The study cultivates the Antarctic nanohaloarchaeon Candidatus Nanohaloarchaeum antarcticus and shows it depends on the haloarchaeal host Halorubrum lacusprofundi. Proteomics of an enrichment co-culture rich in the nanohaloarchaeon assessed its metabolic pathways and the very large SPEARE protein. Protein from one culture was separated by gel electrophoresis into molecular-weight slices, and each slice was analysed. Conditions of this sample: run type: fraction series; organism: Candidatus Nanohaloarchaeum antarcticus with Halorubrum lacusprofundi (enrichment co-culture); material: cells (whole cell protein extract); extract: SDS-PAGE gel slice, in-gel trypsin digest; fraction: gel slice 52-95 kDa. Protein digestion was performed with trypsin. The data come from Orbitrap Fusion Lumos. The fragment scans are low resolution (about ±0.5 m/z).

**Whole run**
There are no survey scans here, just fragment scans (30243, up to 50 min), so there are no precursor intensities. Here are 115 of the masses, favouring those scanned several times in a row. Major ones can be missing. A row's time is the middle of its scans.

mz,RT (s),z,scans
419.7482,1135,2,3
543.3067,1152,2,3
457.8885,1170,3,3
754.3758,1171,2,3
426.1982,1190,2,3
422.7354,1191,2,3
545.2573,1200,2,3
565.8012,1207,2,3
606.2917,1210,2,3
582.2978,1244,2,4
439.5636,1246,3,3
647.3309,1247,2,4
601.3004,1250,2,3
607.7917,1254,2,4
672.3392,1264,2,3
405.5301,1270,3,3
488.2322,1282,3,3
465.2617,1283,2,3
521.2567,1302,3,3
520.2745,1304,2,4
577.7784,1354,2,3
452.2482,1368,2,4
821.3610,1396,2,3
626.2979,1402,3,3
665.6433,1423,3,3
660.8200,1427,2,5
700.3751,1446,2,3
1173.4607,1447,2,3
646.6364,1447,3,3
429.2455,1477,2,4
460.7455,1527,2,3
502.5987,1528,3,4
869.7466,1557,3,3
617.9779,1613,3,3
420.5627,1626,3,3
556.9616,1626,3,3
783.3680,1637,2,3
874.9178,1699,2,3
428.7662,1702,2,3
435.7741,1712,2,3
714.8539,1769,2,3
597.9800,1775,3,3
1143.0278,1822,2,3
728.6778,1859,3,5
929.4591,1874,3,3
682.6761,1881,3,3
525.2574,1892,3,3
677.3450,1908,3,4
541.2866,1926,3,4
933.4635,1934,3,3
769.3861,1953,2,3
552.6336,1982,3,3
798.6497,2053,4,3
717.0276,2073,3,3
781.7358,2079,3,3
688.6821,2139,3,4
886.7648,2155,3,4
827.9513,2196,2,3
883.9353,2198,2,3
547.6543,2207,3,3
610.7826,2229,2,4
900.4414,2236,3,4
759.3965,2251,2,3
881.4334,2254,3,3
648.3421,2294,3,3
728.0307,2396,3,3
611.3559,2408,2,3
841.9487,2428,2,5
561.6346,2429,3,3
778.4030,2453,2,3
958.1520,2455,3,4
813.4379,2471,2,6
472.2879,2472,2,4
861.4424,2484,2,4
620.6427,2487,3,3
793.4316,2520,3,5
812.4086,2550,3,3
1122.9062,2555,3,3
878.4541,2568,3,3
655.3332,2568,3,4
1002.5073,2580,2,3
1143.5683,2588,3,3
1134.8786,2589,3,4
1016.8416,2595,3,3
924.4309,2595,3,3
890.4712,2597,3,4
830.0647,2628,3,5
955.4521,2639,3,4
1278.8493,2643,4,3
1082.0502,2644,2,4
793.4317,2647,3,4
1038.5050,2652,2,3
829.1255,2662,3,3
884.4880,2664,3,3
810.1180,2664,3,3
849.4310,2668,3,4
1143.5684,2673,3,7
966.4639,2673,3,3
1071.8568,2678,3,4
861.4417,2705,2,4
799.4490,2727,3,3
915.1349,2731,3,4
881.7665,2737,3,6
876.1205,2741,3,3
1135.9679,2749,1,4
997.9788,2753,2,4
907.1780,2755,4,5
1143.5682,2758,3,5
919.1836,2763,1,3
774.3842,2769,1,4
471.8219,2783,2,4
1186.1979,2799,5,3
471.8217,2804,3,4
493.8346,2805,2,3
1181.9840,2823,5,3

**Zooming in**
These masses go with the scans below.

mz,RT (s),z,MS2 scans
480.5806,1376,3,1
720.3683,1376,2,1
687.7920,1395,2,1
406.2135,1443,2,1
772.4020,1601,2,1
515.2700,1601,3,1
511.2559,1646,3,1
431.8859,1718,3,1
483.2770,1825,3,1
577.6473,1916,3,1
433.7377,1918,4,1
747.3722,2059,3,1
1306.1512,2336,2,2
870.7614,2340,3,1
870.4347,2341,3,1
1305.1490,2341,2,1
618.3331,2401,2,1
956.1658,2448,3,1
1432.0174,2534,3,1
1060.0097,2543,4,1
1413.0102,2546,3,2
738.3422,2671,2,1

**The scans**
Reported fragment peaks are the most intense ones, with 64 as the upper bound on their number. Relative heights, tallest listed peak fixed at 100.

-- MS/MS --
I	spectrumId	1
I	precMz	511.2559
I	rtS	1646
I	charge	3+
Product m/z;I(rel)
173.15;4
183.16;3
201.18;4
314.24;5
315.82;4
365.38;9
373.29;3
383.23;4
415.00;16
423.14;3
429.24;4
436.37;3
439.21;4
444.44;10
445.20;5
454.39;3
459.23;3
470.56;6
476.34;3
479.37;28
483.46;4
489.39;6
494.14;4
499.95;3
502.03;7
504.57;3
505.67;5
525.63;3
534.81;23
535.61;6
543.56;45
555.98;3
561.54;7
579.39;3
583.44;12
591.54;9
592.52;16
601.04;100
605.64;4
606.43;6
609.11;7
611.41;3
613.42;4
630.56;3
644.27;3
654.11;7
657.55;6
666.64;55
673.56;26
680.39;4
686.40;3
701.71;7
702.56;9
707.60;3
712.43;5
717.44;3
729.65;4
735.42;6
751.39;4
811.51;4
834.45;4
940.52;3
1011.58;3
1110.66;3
Peptide: EAMDQEVVADRIR
Est. probability: 99%
Labelled peaks:
173.15,a2
183.16,b2-H2O
201.18,b2
365.38,y6^2
415.00,y7^2
429.24,b4-H2O
444.44,y3
479.37,y8^2
543.56,y9^2
601.04,y10^2
666.64,y11^2

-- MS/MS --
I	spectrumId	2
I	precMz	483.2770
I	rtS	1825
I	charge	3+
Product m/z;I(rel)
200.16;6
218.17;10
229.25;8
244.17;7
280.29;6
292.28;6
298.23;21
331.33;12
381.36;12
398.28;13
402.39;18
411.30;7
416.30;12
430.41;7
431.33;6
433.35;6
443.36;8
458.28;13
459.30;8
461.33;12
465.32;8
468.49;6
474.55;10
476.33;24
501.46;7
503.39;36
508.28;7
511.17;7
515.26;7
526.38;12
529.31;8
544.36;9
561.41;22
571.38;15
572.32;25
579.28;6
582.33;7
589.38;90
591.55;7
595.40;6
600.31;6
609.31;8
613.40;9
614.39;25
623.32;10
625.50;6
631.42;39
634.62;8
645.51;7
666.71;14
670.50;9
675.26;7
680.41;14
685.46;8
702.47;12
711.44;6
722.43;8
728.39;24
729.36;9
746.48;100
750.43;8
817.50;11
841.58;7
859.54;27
Peptide: KYPSILDQTAIAK
Est. probability: 99%
Labelled peaks:
200.16,y2-H2O
218.17,y2
292.28,b2
331.33,y3
402.39,y4
430.41,y8^2
458.28,b4-H2O
476.33,b4
503.39,y5
561.41,a5
571.38,b5-H2O
572.32,b5-NH3
589.38,b5
613.40,y6-H2O
614.39,y6-NH3
631.42,y6
685.46,b6-NH3
702.47,b6
746.48,y7
817.50,b7
859.54,y8

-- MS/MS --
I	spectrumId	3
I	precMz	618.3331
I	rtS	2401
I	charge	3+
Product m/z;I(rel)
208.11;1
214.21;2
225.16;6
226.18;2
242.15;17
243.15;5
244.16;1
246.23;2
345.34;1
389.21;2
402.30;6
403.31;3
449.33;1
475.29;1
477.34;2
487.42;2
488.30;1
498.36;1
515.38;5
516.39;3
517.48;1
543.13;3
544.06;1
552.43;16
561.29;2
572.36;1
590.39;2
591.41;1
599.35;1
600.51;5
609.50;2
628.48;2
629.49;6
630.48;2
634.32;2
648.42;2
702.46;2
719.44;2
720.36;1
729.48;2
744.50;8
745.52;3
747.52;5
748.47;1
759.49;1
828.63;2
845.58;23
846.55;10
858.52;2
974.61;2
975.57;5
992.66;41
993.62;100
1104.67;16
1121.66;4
Peptide: no confident match

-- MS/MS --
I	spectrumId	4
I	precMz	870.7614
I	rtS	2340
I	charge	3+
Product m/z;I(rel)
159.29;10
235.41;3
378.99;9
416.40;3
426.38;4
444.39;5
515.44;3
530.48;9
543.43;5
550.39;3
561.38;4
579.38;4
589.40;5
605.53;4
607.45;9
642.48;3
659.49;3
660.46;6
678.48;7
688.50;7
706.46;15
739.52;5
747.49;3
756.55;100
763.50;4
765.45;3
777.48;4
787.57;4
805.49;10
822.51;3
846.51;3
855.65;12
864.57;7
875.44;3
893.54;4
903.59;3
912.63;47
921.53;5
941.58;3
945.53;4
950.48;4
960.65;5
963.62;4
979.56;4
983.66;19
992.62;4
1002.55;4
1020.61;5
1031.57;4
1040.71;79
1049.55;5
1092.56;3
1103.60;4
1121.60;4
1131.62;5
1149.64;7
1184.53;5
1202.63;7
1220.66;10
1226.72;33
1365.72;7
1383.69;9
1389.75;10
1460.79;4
Peptide: VYTDAGVVGTGEAYWGAGVPELIER with an M+1 precursor
Est. probability: 90%
Labelled peaks:
159.29,imm(W)
378.99,y6^2
530.48,y4
550.39,b5
579.38,a6
589.40,b6-H2O
607.45,b6
642.48,y5-NH3
659.49,y5
678.48,a7
688.50,b7-H2O
706.46,b7
739.52,y6-NH3
756.55,y6
805.49,b8
855.65,y7
912.63,y8
945.53,b10-H2O
963.62,b10
983.66,y9
992.62,a11
1020.61,b11
1031.57,b21-H2O^2
1040.71,y10
1131.62,b12-H2O
1149.64,b12
1202.63,b13-H2O
1220.66,b13
1226.72,y11
1365.72,b14-H2O
1383.69,b14
1389.75,y12
1460.79,y13

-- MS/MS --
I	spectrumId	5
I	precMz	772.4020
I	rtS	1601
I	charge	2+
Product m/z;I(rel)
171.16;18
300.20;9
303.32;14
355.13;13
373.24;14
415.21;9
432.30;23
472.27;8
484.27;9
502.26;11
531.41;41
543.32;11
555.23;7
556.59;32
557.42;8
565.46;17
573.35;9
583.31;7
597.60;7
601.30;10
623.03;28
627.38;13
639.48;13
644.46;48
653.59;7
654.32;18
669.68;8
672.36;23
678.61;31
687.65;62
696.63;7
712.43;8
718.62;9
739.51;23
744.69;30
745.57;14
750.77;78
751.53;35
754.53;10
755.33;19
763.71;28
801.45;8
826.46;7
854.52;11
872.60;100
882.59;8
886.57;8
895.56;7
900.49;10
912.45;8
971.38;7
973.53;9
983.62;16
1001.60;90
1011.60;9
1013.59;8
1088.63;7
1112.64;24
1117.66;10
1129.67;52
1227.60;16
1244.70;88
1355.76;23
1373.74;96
Peptide: AVEDQEVEIVERK
Est. probability: 99%
Labelled peaks:
171.16,b2
300.20,b3
303.32,y2
415.21,b4
432.30,y3
531.41,y4
543.32,b5
565.46,y9^2
623.03,y10^2
627.38,y5-NH3
644.46,y5
654.32,b6-H2O
672.36,b6
687.65,y11^2
763.71,p-H2O^2
854.52,y7-H2O
872.60,y7
882.59,b8-H2O
900.49,b8
983.62,y8-H2O
1001.60,y8
1013.59,b9
1112.64,b10
1129.67,y9
1227.60,y10-NH3
1244.70,y10
1355.76,y11-H2O
1373.74,y11

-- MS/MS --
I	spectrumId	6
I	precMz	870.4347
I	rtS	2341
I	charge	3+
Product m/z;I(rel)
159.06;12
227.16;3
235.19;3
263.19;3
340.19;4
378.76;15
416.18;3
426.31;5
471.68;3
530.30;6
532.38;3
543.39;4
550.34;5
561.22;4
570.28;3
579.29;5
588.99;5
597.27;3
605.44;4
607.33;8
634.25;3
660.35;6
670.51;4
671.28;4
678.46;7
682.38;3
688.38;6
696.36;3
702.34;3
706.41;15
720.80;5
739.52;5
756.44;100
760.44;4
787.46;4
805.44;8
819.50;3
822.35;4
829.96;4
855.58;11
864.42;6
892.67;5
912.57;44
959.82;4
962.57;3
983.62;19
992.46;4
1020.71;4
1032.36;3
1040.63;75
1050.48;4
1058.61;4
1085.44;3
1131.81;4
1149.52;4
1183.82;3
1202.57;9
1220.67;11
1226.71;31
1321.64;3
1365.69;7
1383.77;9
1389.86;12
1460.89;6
Peptide: VYTDAGVVGTGEAYWGAGVPELIER
Est. probability: 99%
Labelled peaks:
159.06,imm(W)
235.19,a2
263.19,b2
378.76,y6^2
530.30,y4
532.38,b5-H2O
550.34,b5
579.29,a6
607.33,b6
688.38,b7-H2O
706.41,b7
739.52,y6-NH3
756.44,y6
787.46,b8-H2O
805.44,b8
855.58,y7
912.57,y8
983.62,y9
1020.71,b11
1040.63,y10
1149.52,b12
1202.57,b13-H2O
1220.67,b13
1226.71,y11
1365.69,b14-H2O
1383.77,b14
1389.86,y12
1460.89,y13

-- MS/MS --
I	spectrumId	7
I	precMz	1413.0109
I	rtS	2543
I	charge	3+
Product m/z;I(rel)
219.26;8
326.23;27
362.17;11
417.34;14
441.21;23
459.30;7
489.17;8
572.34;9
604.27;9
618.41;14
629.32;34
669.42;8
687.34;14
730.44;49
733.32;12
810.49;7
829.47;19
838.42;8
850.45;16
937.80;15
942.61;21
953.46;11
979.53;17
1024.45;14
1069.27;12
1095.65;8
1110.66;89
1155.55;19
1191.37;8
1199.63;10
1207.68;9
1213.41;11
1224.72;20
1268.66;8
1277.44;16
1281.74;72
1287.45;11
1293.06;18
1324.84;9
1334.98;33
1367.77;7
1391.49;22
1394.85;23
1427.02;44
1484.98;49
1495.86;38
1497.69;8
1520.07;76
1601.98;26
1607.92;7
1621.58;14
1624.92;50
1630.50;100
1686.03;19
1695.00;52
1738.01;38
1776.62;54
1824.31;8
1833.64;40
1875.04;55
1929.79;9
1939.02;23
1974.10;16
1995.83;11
Peptide: FVDPLDYEGYADAIDEDTAYVHLETIGNPALVTPDIER
Est. probability: 99%
Labelled peaks:
219.26,a2
362.17,b3
417.34,y3
441.21,b4-H2O
459.30,b4
572.34,b5
629.32,y5
669.42,b6-H2O
687.34,b6
730.44,y6
829.47,y7
850.45,b7
942.61,y8
979.53,b8
1069.27,y19^2
1095.65,y20-H2O^2
1110.66,y10
1155.55,y21^2
1199.63,b10
1207.68,y11-NH3
1224.72,y11
1277.44,y23^2
1281.74,y12
1293.06,y35^3
1334.98,y24^2
1367.77,b12-H2O
1391.49,y25^2
1394.85,y13
1427.02,y26^2
1495.86,y14
1520.07,y28^2
1607.92,y15-NH3
1624.92,y15
1738.01,y16
1824.31,y33-H2O^2
1833.64,y33^2
1875.04,y17
1974.10,y18
1995.83,y36^2

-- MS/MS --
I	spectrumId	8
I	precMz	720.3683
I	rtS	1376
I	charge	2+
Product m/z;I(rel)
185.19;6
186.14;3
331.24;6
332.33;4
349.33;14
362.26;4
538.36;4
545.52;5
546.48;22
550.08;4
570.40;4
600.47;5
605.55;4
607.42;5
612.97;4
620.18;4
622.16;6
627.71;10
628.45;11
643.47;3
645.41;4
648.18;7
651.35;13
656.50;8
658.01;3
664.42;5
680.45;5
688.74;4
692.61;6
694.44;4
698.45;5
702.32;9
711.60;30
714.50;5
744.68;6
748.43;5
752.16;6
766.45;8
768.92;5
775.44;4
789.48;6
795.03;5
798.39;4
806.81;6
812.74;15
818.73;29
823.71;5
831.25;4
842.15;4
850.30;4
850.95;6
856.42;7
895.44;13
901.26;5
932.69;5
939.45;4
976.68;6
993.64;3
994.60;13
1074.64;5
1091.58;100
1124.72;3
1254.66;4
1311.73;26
Peptide: KGYPVEDNSKFR
Est. probability: 99%
Labelled peaks:
331.24,b3-H2O
349.33,b3
545.52,b5
546.48,y9^2
627.71,y10^2
651.35,y5
711.60,p-H2O^2
748.43,y6-H2O
766.45,y6
789.48,b7
895.44,y7
994.60,y8
1074.64,y9-NH3
1091.58,y9
1254.66,y10
1311.73,y11

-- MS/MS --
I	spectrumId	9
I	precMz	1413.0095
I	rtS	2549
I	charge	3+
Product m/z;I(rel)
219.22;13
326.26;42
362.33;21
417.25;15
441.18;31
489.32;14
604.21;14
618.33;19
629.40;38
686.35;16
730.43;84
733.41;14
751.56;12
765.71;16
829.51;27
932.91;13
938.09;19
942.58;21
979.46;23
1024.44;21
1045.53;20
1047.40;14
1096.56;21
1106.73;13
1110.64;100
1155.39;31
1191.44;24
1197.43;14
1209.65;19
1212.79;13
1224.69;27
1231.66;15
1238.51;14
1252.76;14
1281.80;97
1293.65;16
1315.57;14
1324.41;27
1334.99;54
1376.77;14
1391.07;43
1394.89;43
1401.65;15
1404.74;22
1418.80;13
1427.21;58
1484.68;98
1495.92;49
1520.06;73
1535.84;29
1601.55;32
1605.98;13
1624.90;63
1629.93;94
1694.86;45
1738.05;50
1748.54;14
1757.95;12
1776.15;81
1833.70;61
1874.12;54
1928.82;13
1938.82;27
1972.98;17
Same precursor as scan 7 and at about the same time. Shared peaks include that scan's y15, y16, y21^2, y24^2, y25^2, y26^2, y28^2 and y33^2.
Peptide: FVDPLDYEGYADAIDEDTAYVHLETIGNPALVTPDIER
Est. probability: 99%
Labelled peaks:
219.22,a2
362.33,b3
417.25,y3
441.18,b4-H2O
629.40,y5
730.43,y6
829.51,y7
938.09,y17^2
942.58,y8
979.46,b8
1110.64,y10
1155.39,y21^2
1212.79,y22^2
1224.69,y11
1281.80,y12
1334.99,y24^2
1376.77,y13-H2O
1391.07,y25^2
1394.89,y13
1427.21,y26^2
1484.68,y27^2
1495.92,y14
1520.06,y28^2
1601.55,y29^2
1624.90,y15
1629.93,y30^2
1738.05,y16
1776.15,y32^2
1833.70,y33^2
1928.82,b17
1938.82,y35^2

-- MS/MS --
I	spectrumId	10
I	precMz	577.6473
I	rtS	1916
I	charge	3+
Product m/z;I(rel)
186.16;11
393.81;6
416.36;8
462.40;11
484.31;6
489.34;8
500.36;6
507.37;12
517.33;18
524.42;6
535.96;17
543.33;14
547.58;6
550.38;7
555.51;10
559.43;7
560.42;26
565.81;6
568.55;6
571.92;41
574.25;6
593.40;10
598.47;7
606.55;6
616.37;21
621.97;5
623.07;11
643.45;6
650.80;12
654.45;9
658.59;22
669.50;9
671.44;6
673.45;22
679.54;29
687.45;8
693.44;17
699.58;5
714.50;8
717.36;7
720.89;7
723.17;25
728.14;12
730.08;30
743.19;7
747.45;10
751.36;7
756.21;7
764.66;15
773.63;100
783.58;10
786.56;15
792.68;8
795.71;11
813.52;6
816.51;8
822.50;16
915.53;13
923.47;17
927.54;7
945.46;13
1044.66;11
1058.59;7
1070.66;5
Peptide: GKTEASLEELLGRAEK
Est. probability: 99%
Labelled peaks:
186.16,b2
393.81,y7^2
416.36,b4
462.40,b13^3
543.33,y5-NH3
560.42,y5
571.92,p-H2O^3
574.25,b6
623.07,y11^2
658.59,y12^2
669.50,b7-H2O
673.45,y6
687.45,b7
723.17,y13^2
764.66,y14-H2O^2
773.63,y14^2
786.56,y7
816.51,b8
915.53,y8
927.54,b9-H2O
945.46,b9
1044.66,y9
1058.59,b10

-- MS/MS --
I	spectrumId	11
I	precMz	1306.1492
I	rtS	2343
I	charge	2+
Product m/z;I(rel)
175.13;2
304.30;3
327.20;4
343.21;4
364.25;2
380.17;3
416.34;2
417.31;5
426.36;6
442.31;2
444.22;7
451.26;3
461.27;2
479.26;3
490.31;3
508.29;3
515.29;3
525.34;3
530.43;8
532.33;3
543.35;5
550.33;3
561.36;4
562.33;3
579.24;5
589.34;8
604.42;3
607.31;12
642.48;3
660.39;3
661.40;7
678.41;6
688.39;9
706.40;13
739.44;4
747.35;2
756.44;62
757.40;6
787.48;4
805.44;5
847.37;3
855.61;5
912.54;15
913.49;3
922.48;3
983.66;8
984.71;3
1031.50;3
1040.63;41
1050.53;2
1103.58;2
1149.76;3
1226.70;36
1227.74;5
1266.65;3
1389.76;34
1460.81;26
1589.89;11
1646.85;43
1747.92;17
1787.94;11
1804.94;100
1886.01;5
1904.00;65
Peptide: VYTDAGVVGTGEAYWGAGVPELIER with an M+2 precursor
Est. probability: 99%
Labelled peaks:
175.13,y1
304.30,y2
364.25,b3
417.31,y3
451.26,a4
461.27,b4-H2O
479.26,b4
530.43,y4
532.33,b5-H2O
550.33,b5
579.24,a6
589.34,b6-H2O
607.31,b6
642.48,y5-NH3
678.41,a7
688.39,b7-H2O
706.40,b7
739.44,y6-NH3
756.44,y6
757.40,y6 13C
787.48,b8-H2O
805.44,b8
855.61,y7
912.54,y8
913.49,y8 13C
983.66,y9
984.71,y9 13C
1040.63,y10
1226.70,y11
1227.74,y11 13C
1389.76,y12
1460.81,y13
1589.89,y14
1646.85,y15
1747.92,y16
1787.94,y17-NH3
1804.94,y17
1886.01,y18-H2O
1904.00,y18

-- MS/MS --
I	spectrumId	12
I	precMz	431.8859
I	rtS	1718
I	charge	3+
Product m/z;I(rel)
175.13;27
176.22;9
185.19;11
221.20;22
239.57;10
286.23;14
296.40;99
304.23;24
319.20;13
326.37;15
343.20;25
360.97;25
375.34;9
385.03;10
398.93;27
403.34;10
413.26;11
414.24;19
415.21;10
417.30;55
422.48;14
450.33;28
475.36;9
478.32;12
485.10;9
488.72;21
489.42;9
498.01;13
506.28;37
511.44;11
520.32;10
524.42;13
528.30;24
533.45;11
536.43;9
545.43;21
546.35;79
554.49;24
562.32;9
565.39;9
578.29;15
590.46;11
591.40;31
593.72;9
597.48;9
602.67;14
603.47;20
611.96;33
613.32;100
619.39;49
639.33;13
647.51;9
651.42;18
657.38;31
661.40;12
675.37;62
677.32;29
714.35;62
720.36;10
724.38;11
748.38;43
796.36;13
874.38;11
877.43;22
Peptide: ADRYLEELER
Est. probability: 99%
Labelled peaks:
175.13,y1
286.23,y2-H2O
304.23,y2
343.20,b3
417.30,y3
478.32,a4
506.28,b4
528.30,y4-H2O
546.35,y4
554.49,y8^2
611.96,y9^2
619.39,b5
675.37,y5
748.38,b6
877.43,b7

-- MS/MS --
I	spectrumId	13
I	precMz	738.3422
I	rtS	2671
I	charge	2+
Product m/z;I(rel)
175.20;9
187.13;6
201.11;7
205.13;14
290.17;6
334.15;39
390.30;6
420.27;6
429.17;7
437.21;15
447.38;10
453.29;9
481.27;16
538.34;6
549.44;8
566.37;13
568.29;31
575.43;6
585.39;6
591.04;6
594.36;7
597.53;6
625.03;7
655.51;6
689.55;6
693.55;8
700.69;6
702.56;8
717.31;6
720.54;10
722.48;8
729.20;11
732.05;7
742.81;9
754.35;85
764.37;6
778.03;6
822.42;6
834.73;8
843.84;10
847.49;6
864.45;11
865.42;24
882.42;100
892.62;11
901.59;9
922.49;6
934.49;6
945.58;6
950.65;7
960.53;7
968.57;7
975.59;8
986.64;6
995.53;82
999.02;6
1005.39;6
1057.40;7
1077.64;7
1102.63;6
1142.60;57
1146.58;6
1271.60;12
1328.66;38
Peptide: FGEFLQWMFDR
Est. probability: 99%
Labelled peaks:
175.20,y1
187.13,b2-H2O
205.13,b2
290.17,y2
334.15,b3
420.27,y3-NH3
437.21,y3
453.29,a4
481.27,b4
566.37,a5
568.29,y4
594.36,b5
722.48,b6
729.20,p-H2O^2
754.35,y5
864.45,y6-H2O
865.42,y6-NH3
882.42,y6
995.53,y7
1142.60,y8
1271.60,y9
1328.66,y10

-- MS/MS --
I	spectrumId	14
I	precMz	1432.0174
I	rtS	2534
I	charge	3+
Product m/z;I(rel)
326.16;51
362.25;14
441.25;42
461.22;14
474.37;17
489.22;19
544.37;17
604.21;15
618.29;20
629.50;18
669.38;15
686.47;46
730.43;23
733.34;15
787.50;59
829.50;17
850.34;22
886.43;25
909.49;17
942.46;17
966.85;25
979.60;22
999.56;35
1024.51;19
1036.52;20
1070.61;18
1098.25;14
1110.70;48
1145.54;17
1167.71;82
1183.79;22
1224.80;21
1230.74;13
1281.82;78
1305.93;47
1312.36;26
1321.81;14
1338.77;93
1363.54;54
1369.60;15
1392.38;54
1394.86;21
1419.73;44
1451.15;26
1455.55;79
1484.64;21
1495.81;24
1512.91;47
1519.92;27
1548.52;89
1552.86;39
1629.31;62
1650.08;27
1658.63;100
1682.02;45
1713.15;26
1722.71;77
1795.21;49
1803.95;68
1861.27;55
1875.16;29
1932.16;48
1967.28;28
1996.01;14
Compared with scan 7, this peptide measures about 57.02 Da heavier. Recurring here: scan 7's b3 and b8. Moved by the same mass: scan 7's y3 to 474.37, y5 to 686.47, y6 to 787.50, y7 to 886.43, y8 to 999.56.
Peptide: FVDPLDYEGYADAIDEDTAYVHLETIGNPALVTPDIE(cam)R
Est. probability: 60%
Next best: FVDPLDYEGYADAIDEDTAYVHLETIGNPALVTPD(cam)IER (10%)
Localization is not certain.
Labelled peaks for the leading candidate:
362.25,b3
474.37,y3
544.37,a5
669.38,y5-NH3 or b6-H2O
686.47,y5
787.50,y6
886.43,y7
909.49,y24^3
966.85,y17^2
979.60,b8
999.56,y8
1036.52,b9
1070.61,y9
1167.71,y10
1183.79,y21^2
1281.82,y11
1305.93,y23^2
1321.81,y12-NH3
1338.77,y12
1363.54,y24^2
1419.73,y25^2
1455.55,y26^2
1512.91,y27^2
1548.52,y28^2
1552.86,y14
1658.63,y30^2
1682.02,y15
1722.71,y31^2
1795.21,y16
1932.16,y17
1967.28,y35^2

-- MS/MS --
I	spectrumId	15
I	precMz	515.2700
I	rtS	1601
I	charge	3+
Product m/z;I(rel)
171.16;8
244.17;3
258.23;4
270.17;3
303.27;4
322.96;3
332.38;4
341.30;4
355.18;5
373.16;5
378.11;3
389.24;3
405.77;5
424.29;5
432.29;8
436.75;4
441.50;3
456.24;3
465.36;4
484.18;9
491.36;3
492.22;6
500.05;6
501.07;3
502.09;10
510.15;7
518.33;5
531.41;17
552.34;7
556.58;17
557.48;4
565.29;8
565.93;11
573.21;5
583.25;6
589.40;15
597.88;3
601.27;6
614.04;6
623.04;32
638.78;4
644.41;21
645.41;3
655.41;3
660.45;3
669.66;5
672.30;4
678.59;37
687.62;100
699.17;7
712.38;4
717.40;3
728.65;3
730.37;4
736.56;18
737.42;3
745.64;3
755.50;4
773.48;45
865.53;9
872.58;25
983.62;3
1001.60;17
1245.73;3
The same neutral mass as scan 5, at another charge and at about the same time. Recurring here: scan 5's y3, y4, y5, y7, y8, y9^2, y10^2 and y11^2.
Peptide: AVEDQEVEIVERK
Est. probability: 99%
Labelled peaks:
171.16,b2
303.27,y2
432.29,y3
436.75,y7^2
531.41,y4
556.58,y9-H2O^2 or b10^2
565.29,y9^2
623.04,y10^2
644.41,y5
645.41,y5 13C
672.30,b6
678.59,y11-H2O^2
687.62,y11^2
755.50,y6-H2O
773.48,y6
872.58,y7
983.62,y8-H2O
1001.60,y8

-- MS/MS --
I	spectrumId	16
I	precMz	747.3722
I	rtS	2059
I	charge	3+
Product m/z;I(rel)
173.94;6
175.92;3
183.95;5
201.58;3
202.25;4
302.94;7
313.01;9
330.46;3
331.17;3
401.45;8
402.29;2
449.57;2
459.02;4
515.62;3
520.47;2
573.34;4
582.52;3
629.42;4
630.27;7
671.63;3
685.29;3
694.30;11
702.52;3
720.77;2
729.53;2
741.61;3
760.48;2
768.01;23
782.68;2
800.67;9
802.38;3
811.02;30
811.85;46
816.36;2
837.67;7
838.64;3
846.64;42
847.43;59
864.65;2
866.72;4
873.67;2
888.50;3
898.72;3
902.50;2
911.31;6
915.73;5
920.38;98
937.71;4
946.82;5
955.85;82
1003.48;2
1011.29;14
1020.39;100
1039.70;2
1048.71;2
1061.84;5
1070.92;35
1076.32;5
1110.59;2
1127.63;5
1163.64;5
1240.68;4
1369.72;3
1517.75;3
Peptide: VTEAFASFELNDDERQLVR with an M+1 precursor
Est. probability: 65%
Next best: VTEAFASFELN(deam)DDERQLVR (30%)
Either deamidation, or the instrument picked a heavier isotope.
Labelled peaks for the leading candidate:
330.46,b3
401.45,b4
402.29,b4 13C
515.62,y4
629.42,y10^2
671.63,y5
694.30,y11^2
782.68,y6-H2O
800.67,y6
811.02,y13^2
846.64,y14^2
898.72,y7-NH3
915.73,y7
920.38,y15^2
955.85,y16^2
1011.29,y17-H2O^2
1020.39,y17^2
1070.92,y18^2

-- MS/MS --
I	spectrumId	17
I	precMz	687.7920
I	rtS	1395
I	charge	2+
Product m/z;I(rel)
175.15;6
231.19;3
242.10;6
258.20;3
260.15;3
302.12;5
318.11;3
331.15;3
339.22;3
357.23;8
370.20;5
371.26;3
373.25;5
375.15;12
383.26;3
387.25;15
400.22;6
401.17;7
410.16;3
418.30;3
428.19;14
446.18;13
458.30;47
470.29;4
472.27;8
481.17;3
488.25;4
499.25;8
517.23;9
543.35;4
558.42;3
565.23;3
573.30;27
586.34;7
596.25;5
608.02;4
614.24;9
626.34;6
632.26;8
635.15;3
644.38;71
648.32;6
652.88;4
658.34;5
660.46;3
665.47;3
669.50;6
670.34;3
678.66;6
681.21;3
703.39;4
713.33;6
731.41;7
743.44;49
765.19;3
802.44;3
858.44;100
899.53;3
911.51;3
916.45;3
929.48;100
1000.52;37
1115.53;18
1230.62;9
Peptide: GSDDAADVADAPDR
Est. probability: 99%
Labelled peaks:
175.15,y1
242.10,b3-H2O
260.15,b3
357.23,b4-H2O
370.20,y3-NH3
375.15,b4
387.25,y3
418.30,a5
428.19,b5-H2O
446.18,b5
458.30,y4
499.25,b6-H2O
517.23,b6
558.42,y11^2
573.30,y5
614.24,b7-H2O
626.34,y6-H2O
632.26,b7
644.38,y6
713.33,b8-H2O
731.41,b8
743.44,y7
802.44,b9
858.44,y8
911.51,y9-H2O
929.48,y9
1000.52,y10
1115.53,y11
1230.62,y12

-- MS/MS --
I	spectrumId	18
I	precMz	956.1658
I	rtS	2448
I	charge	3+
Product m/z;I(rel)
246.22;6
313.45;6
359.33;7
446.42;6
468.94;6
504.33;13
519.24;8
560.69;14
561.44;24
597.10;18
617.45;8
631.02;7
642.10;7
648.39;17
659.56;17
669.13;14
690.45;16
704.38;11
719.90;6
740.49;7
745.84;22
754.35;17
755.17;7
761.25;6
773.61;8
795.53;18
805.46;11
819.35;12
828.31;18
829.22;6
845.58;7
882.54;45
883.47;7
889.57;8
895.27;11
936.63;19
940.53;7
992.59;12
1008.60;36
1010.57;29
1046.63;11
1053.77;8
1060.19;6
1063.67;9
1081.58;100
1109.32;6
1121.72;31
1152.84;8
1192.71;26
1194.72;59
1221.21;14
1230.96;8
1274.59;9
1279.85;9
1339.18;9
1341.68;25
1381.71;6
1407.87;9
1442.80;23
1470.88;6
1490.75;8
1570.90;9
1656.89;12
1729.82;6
Peptide: QPPVNPHALALASGATFIAQSFSSDALR
Est. probability: 90%
Labelled peaks:
359.33,y3
519.24,b5-NH3
561.44,y5
648.39,y6
745.84,y22^3
795.53,y7
882.54,y8
883.47,y8 13C
936.63,b9-H2O
992.59,y9-H2O
1008.60,b10-NH3
1010.57,y9
1063.67,y10-H2O
1081.58,y10
1121.72,b11-NH3
1192.71,b12-NH3
1194.72,y11
1279.85,b13-NH3
1341.68,y12
1442.80,y13
1570.90,y15

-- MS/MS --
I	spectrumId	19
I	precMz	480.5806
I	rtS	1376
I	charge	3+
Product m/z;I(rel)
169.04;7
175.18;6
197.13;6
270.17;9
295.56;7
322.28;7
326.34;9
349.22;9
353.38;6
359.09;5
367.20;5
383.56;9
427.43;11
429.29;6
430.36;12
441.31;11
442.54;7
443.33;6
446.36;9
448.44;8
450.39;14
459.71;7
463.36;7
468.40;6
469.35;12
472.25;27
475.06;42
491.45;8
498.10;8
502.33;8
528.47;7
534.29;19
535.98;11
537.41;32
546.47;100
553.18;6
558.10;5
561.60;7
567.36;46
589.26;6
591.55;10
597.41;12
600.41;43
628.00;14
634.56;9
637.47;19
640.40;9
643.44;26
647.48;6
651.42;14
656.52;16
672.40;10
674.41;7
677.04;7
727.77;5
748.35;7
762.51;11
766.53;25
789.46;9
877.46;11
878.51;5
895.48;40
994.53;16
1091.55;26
Same neutral mass as scan 8, at another charge and at about the same time. Shared peaks include scan 8's b7, y5, y6, y7, y8, y9, y9^2 and y10^2.
Peptide: KGYPVEDNSKFR
Est. probability: 99%
Labelled peaks:
175.18,y1
322.28,y2
326.34,y5^2 or y8-H2O^3
349.22,b3
383.56,y6^2
429.29,b4-NH3
446.36,b4
448.44,y7^2
450.39,y3
498.10,y8^2
537.41,y4
546.47,y9^2
628.00,y10^2
647.48,y11-H2O^2
651.42,y5
656.52,y11^2
674.41,b6
766.53,y6
789.46,b7
877.46,y7-H2O
878.51,y7-H2O 13C
895.48,y7
994.53,y8
1091.55,y9

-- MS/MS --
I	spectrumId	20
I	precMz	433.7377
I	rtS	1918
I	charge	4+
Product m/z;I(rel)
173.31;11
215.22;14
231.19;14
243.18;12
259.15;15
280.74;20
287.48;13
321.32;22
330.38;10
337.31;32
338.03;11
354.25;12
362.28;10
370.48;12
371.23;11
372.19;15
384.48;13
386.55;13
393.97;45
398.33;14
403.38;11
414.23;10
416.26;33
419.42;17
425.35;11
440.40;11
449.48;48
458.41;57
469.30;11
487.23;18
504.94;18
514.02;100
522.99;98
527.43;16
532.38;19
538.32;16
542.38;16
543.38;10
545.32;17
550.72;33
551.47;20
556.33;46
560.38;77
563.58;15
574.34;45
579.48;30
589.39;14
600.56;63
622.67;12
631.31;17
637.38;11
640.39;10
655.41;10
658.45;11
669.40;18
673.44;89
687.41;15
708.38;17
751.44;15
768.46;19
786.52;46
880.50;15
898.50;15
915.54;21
Peptide: GKTEASLEELLGRAEK with an M+1 precursor
Est. probability: 99%
Labelled peaks:
259.15,y2-NH3 or a3
280.74,y5^2
337.31,y6^2
393.97,y7^2
416.26,b4
458.41,y8^2
469.30,b5-H2O
487.23,b5
522.99,y9^2
542.38,y5-H2O
556.33,b6-H2O
560.38,y5
574.34,b6
579.48,y10^2
655.41,y6-H2O
658.45,y12^2
669.40,b7-H2O
673.44,y6
687.41,b7
786.52,y7
915.54,y8

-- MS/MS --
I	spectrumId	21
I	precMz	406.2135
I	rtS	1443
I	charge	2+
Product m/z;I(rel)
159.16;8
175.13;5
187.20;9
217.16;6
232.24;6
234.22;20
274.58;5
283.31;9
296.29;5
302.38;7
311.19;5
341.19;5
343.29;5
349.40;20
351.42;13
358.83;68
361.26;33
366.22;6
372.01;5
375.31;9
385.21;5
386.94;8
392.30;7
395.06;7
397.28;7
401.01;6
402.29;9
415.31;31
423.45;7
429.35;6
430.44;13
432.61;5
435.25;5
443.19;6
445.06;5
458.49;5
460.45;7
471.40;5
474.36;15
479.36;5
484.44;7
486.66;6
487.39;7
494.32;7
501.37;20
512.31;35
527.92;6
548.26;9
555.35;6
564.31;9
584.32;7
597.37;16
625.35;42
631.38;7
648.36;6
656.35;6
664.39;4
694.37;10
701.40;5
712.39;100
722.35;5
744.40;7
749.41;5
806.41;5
Peptide: VSIYDSK
Est. probability: 90%
Labelled peaks:
159.16,a2
187.20,b2
217.16,y2-NH3
234.22,y2
349.40,y3
494.32,y4-H2O
512.31,y4
625.35,y5
694.37,y6-H2O
712.39,y6

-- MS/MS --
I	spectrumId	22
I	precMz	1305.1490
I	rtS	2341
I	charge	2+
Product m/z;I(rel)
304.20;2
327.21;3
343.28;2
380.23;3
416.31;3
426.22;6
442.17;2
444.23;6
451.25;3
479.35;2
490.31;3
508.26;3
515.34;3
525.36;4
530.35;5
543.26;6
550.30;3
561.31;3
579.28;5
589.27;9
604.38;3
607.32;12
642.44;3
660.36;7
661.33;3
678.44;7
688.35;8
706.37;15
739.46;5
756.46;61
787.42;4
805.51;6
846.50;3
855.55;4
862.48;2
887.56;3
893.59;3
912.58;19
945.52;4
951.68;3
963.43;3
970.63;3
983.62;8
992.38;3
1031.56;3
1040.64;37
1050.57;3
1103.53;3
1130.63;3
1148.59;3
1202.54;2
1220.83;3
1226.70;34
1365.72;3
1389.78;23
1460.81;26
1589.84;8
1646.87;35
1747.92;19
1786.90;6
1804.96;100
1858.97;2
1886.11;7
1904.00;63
Same neutral mass as scan 6, in a different charge state and at about the same time. Recurring here: that scan's y6, y7, y8, y9, y10, y11, y12 and y13.
Peptide: VYTDAGVVGTGEAYWGAGVPELIER
Est. probability: 99%
Labelled peaks:
304.20,y2
451.25,a4
479.35,b4
530.35,y4
550.30,b5
579.28,a6
589.27,b6-H2O
607.32,b6
642.44,y5-NH3
678.44,a7
688.35,b7-H2O
706.37,b7
739.46,y6-NH3
756.46,y6
787.42,b8-H2O
805.51,b8
855.55,y7
862.48,b9
912.58,y8
945.52,b10-H2O
963.43,b10
983.62,y9
1040.64,y10
1202.54,b13-H2O
1226.70,y11
1365.72,b14-H2O
1389.78,y12
1460.81,y13
1589.84,y14
1646.87,y15
1747.92,y16
1786.90,y17-H2O
1804.96,y17
1886.11,y18-H2O
1904.00,y18

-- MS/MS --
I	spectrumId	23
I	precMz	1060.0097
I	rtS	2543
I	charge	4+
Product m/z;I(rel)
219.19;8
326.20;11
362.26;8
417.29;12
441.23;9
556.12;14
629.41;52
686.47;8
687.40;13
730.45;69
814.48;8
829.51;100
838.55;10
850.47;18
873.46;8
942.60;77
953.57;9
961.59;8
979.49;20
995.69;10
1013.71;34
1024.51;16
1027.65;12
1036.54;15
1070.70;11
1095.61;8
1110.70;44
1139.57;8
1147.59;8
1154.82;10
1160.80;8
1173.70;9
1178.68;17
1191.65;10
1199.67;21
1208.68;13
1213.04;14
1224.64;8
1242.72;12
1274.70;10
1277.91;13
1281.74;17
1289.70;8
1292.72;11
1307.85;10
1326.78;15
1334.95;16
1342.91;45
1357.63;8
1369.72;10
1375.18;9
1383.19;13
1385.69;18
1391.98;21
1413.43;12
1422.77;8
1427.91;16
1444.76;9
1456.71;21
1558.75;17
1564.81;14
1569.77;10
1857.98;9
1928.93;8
Same neutral mass as scan 7, at another charge and at about the same time. Recurring here: scan 7's y6, y7, y8, y10, y11, y12, y24^2 and y35^3.
Peptide: FVDPLDYEGYADAIDEDTAYVHLETIGNPALVTPDIER
Est. probability: 99%
Labelled peaks:
219.19,a2
362.26,b3
417.29,y3
441.23,b4-H2O
556.12,y10^2
629.41,y5
687.40,b6
730.45,y6
829.51,y7
850.47,b7
942.60,y8
961.59,b8-H2O
979.49,b8
995.69,y9-H2O
1013.71,y9
1036.54,b9
1095.61,y20-H2O^2
1110.70,y10
1199.67,b10
1213.04,y22^2
1224.64,y11
1281.74,y12
1292.72,y35^3
1334.95,y24^2
1357.63,a12
1385.69,b12
1413.43,b25-H2O^2
1456.71,b13
1569.77,b14
1857.98,y17-NH3
1928.93,b17

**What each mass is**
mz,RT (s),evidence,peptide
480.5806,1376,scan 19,KGYPVEDNSKFR
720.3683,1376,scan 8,KGYPVEDNSKFR
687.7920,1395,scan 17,GSDDAADVADAPDR
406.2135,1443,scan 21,VSIYDSK
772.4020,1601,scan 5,AVEDQEVEIVERK
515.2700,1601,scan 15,AVEDQEVEIVERK
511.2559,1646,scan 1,EAMDQEVVADRIR
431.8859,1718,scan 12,ADRYLEELER
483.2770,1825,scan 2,KYPSILDQTAIAK
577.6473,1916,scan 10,GKTEASLEELLGRAEK
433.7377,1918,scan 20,GKTEASLEELLGRAEK with an M+1 precursor
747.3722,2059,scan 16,VTEAFASFELNDDERQLVR with an M+1 precursor (uncertain)
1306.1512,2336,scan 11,VYTDAGVVGTGEAYWGAGVPELIER with an M+2 precursor
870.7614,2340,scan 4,VYTDAGVVGTGEAYWGAGVPELIER with an M+1 precursor
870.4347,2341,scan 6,VYTDAGVVGTGEAYWGAGVPELIER
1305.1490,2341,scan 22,VYTDAGVVGTGEAYWGAGVPELIER
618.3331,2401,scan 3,not assigned
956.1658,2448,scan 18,QPPVNPHALALASGATFIAQSFSSDALR
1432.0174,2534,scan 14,FVDPLDYEGYADAIDEDTAYVHLETIGNPALVTPDIE(cam)R (uncertain)
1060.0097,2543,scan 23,FVDPLDYEGYADAIDEDTAYVHLETIGNPALVTPDIER
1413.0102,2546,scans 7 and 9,FVDPLDYEGYADAIDEDTAYVHLETIGNPALVTPDIER
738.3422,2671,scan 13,FGEFLQWMFDR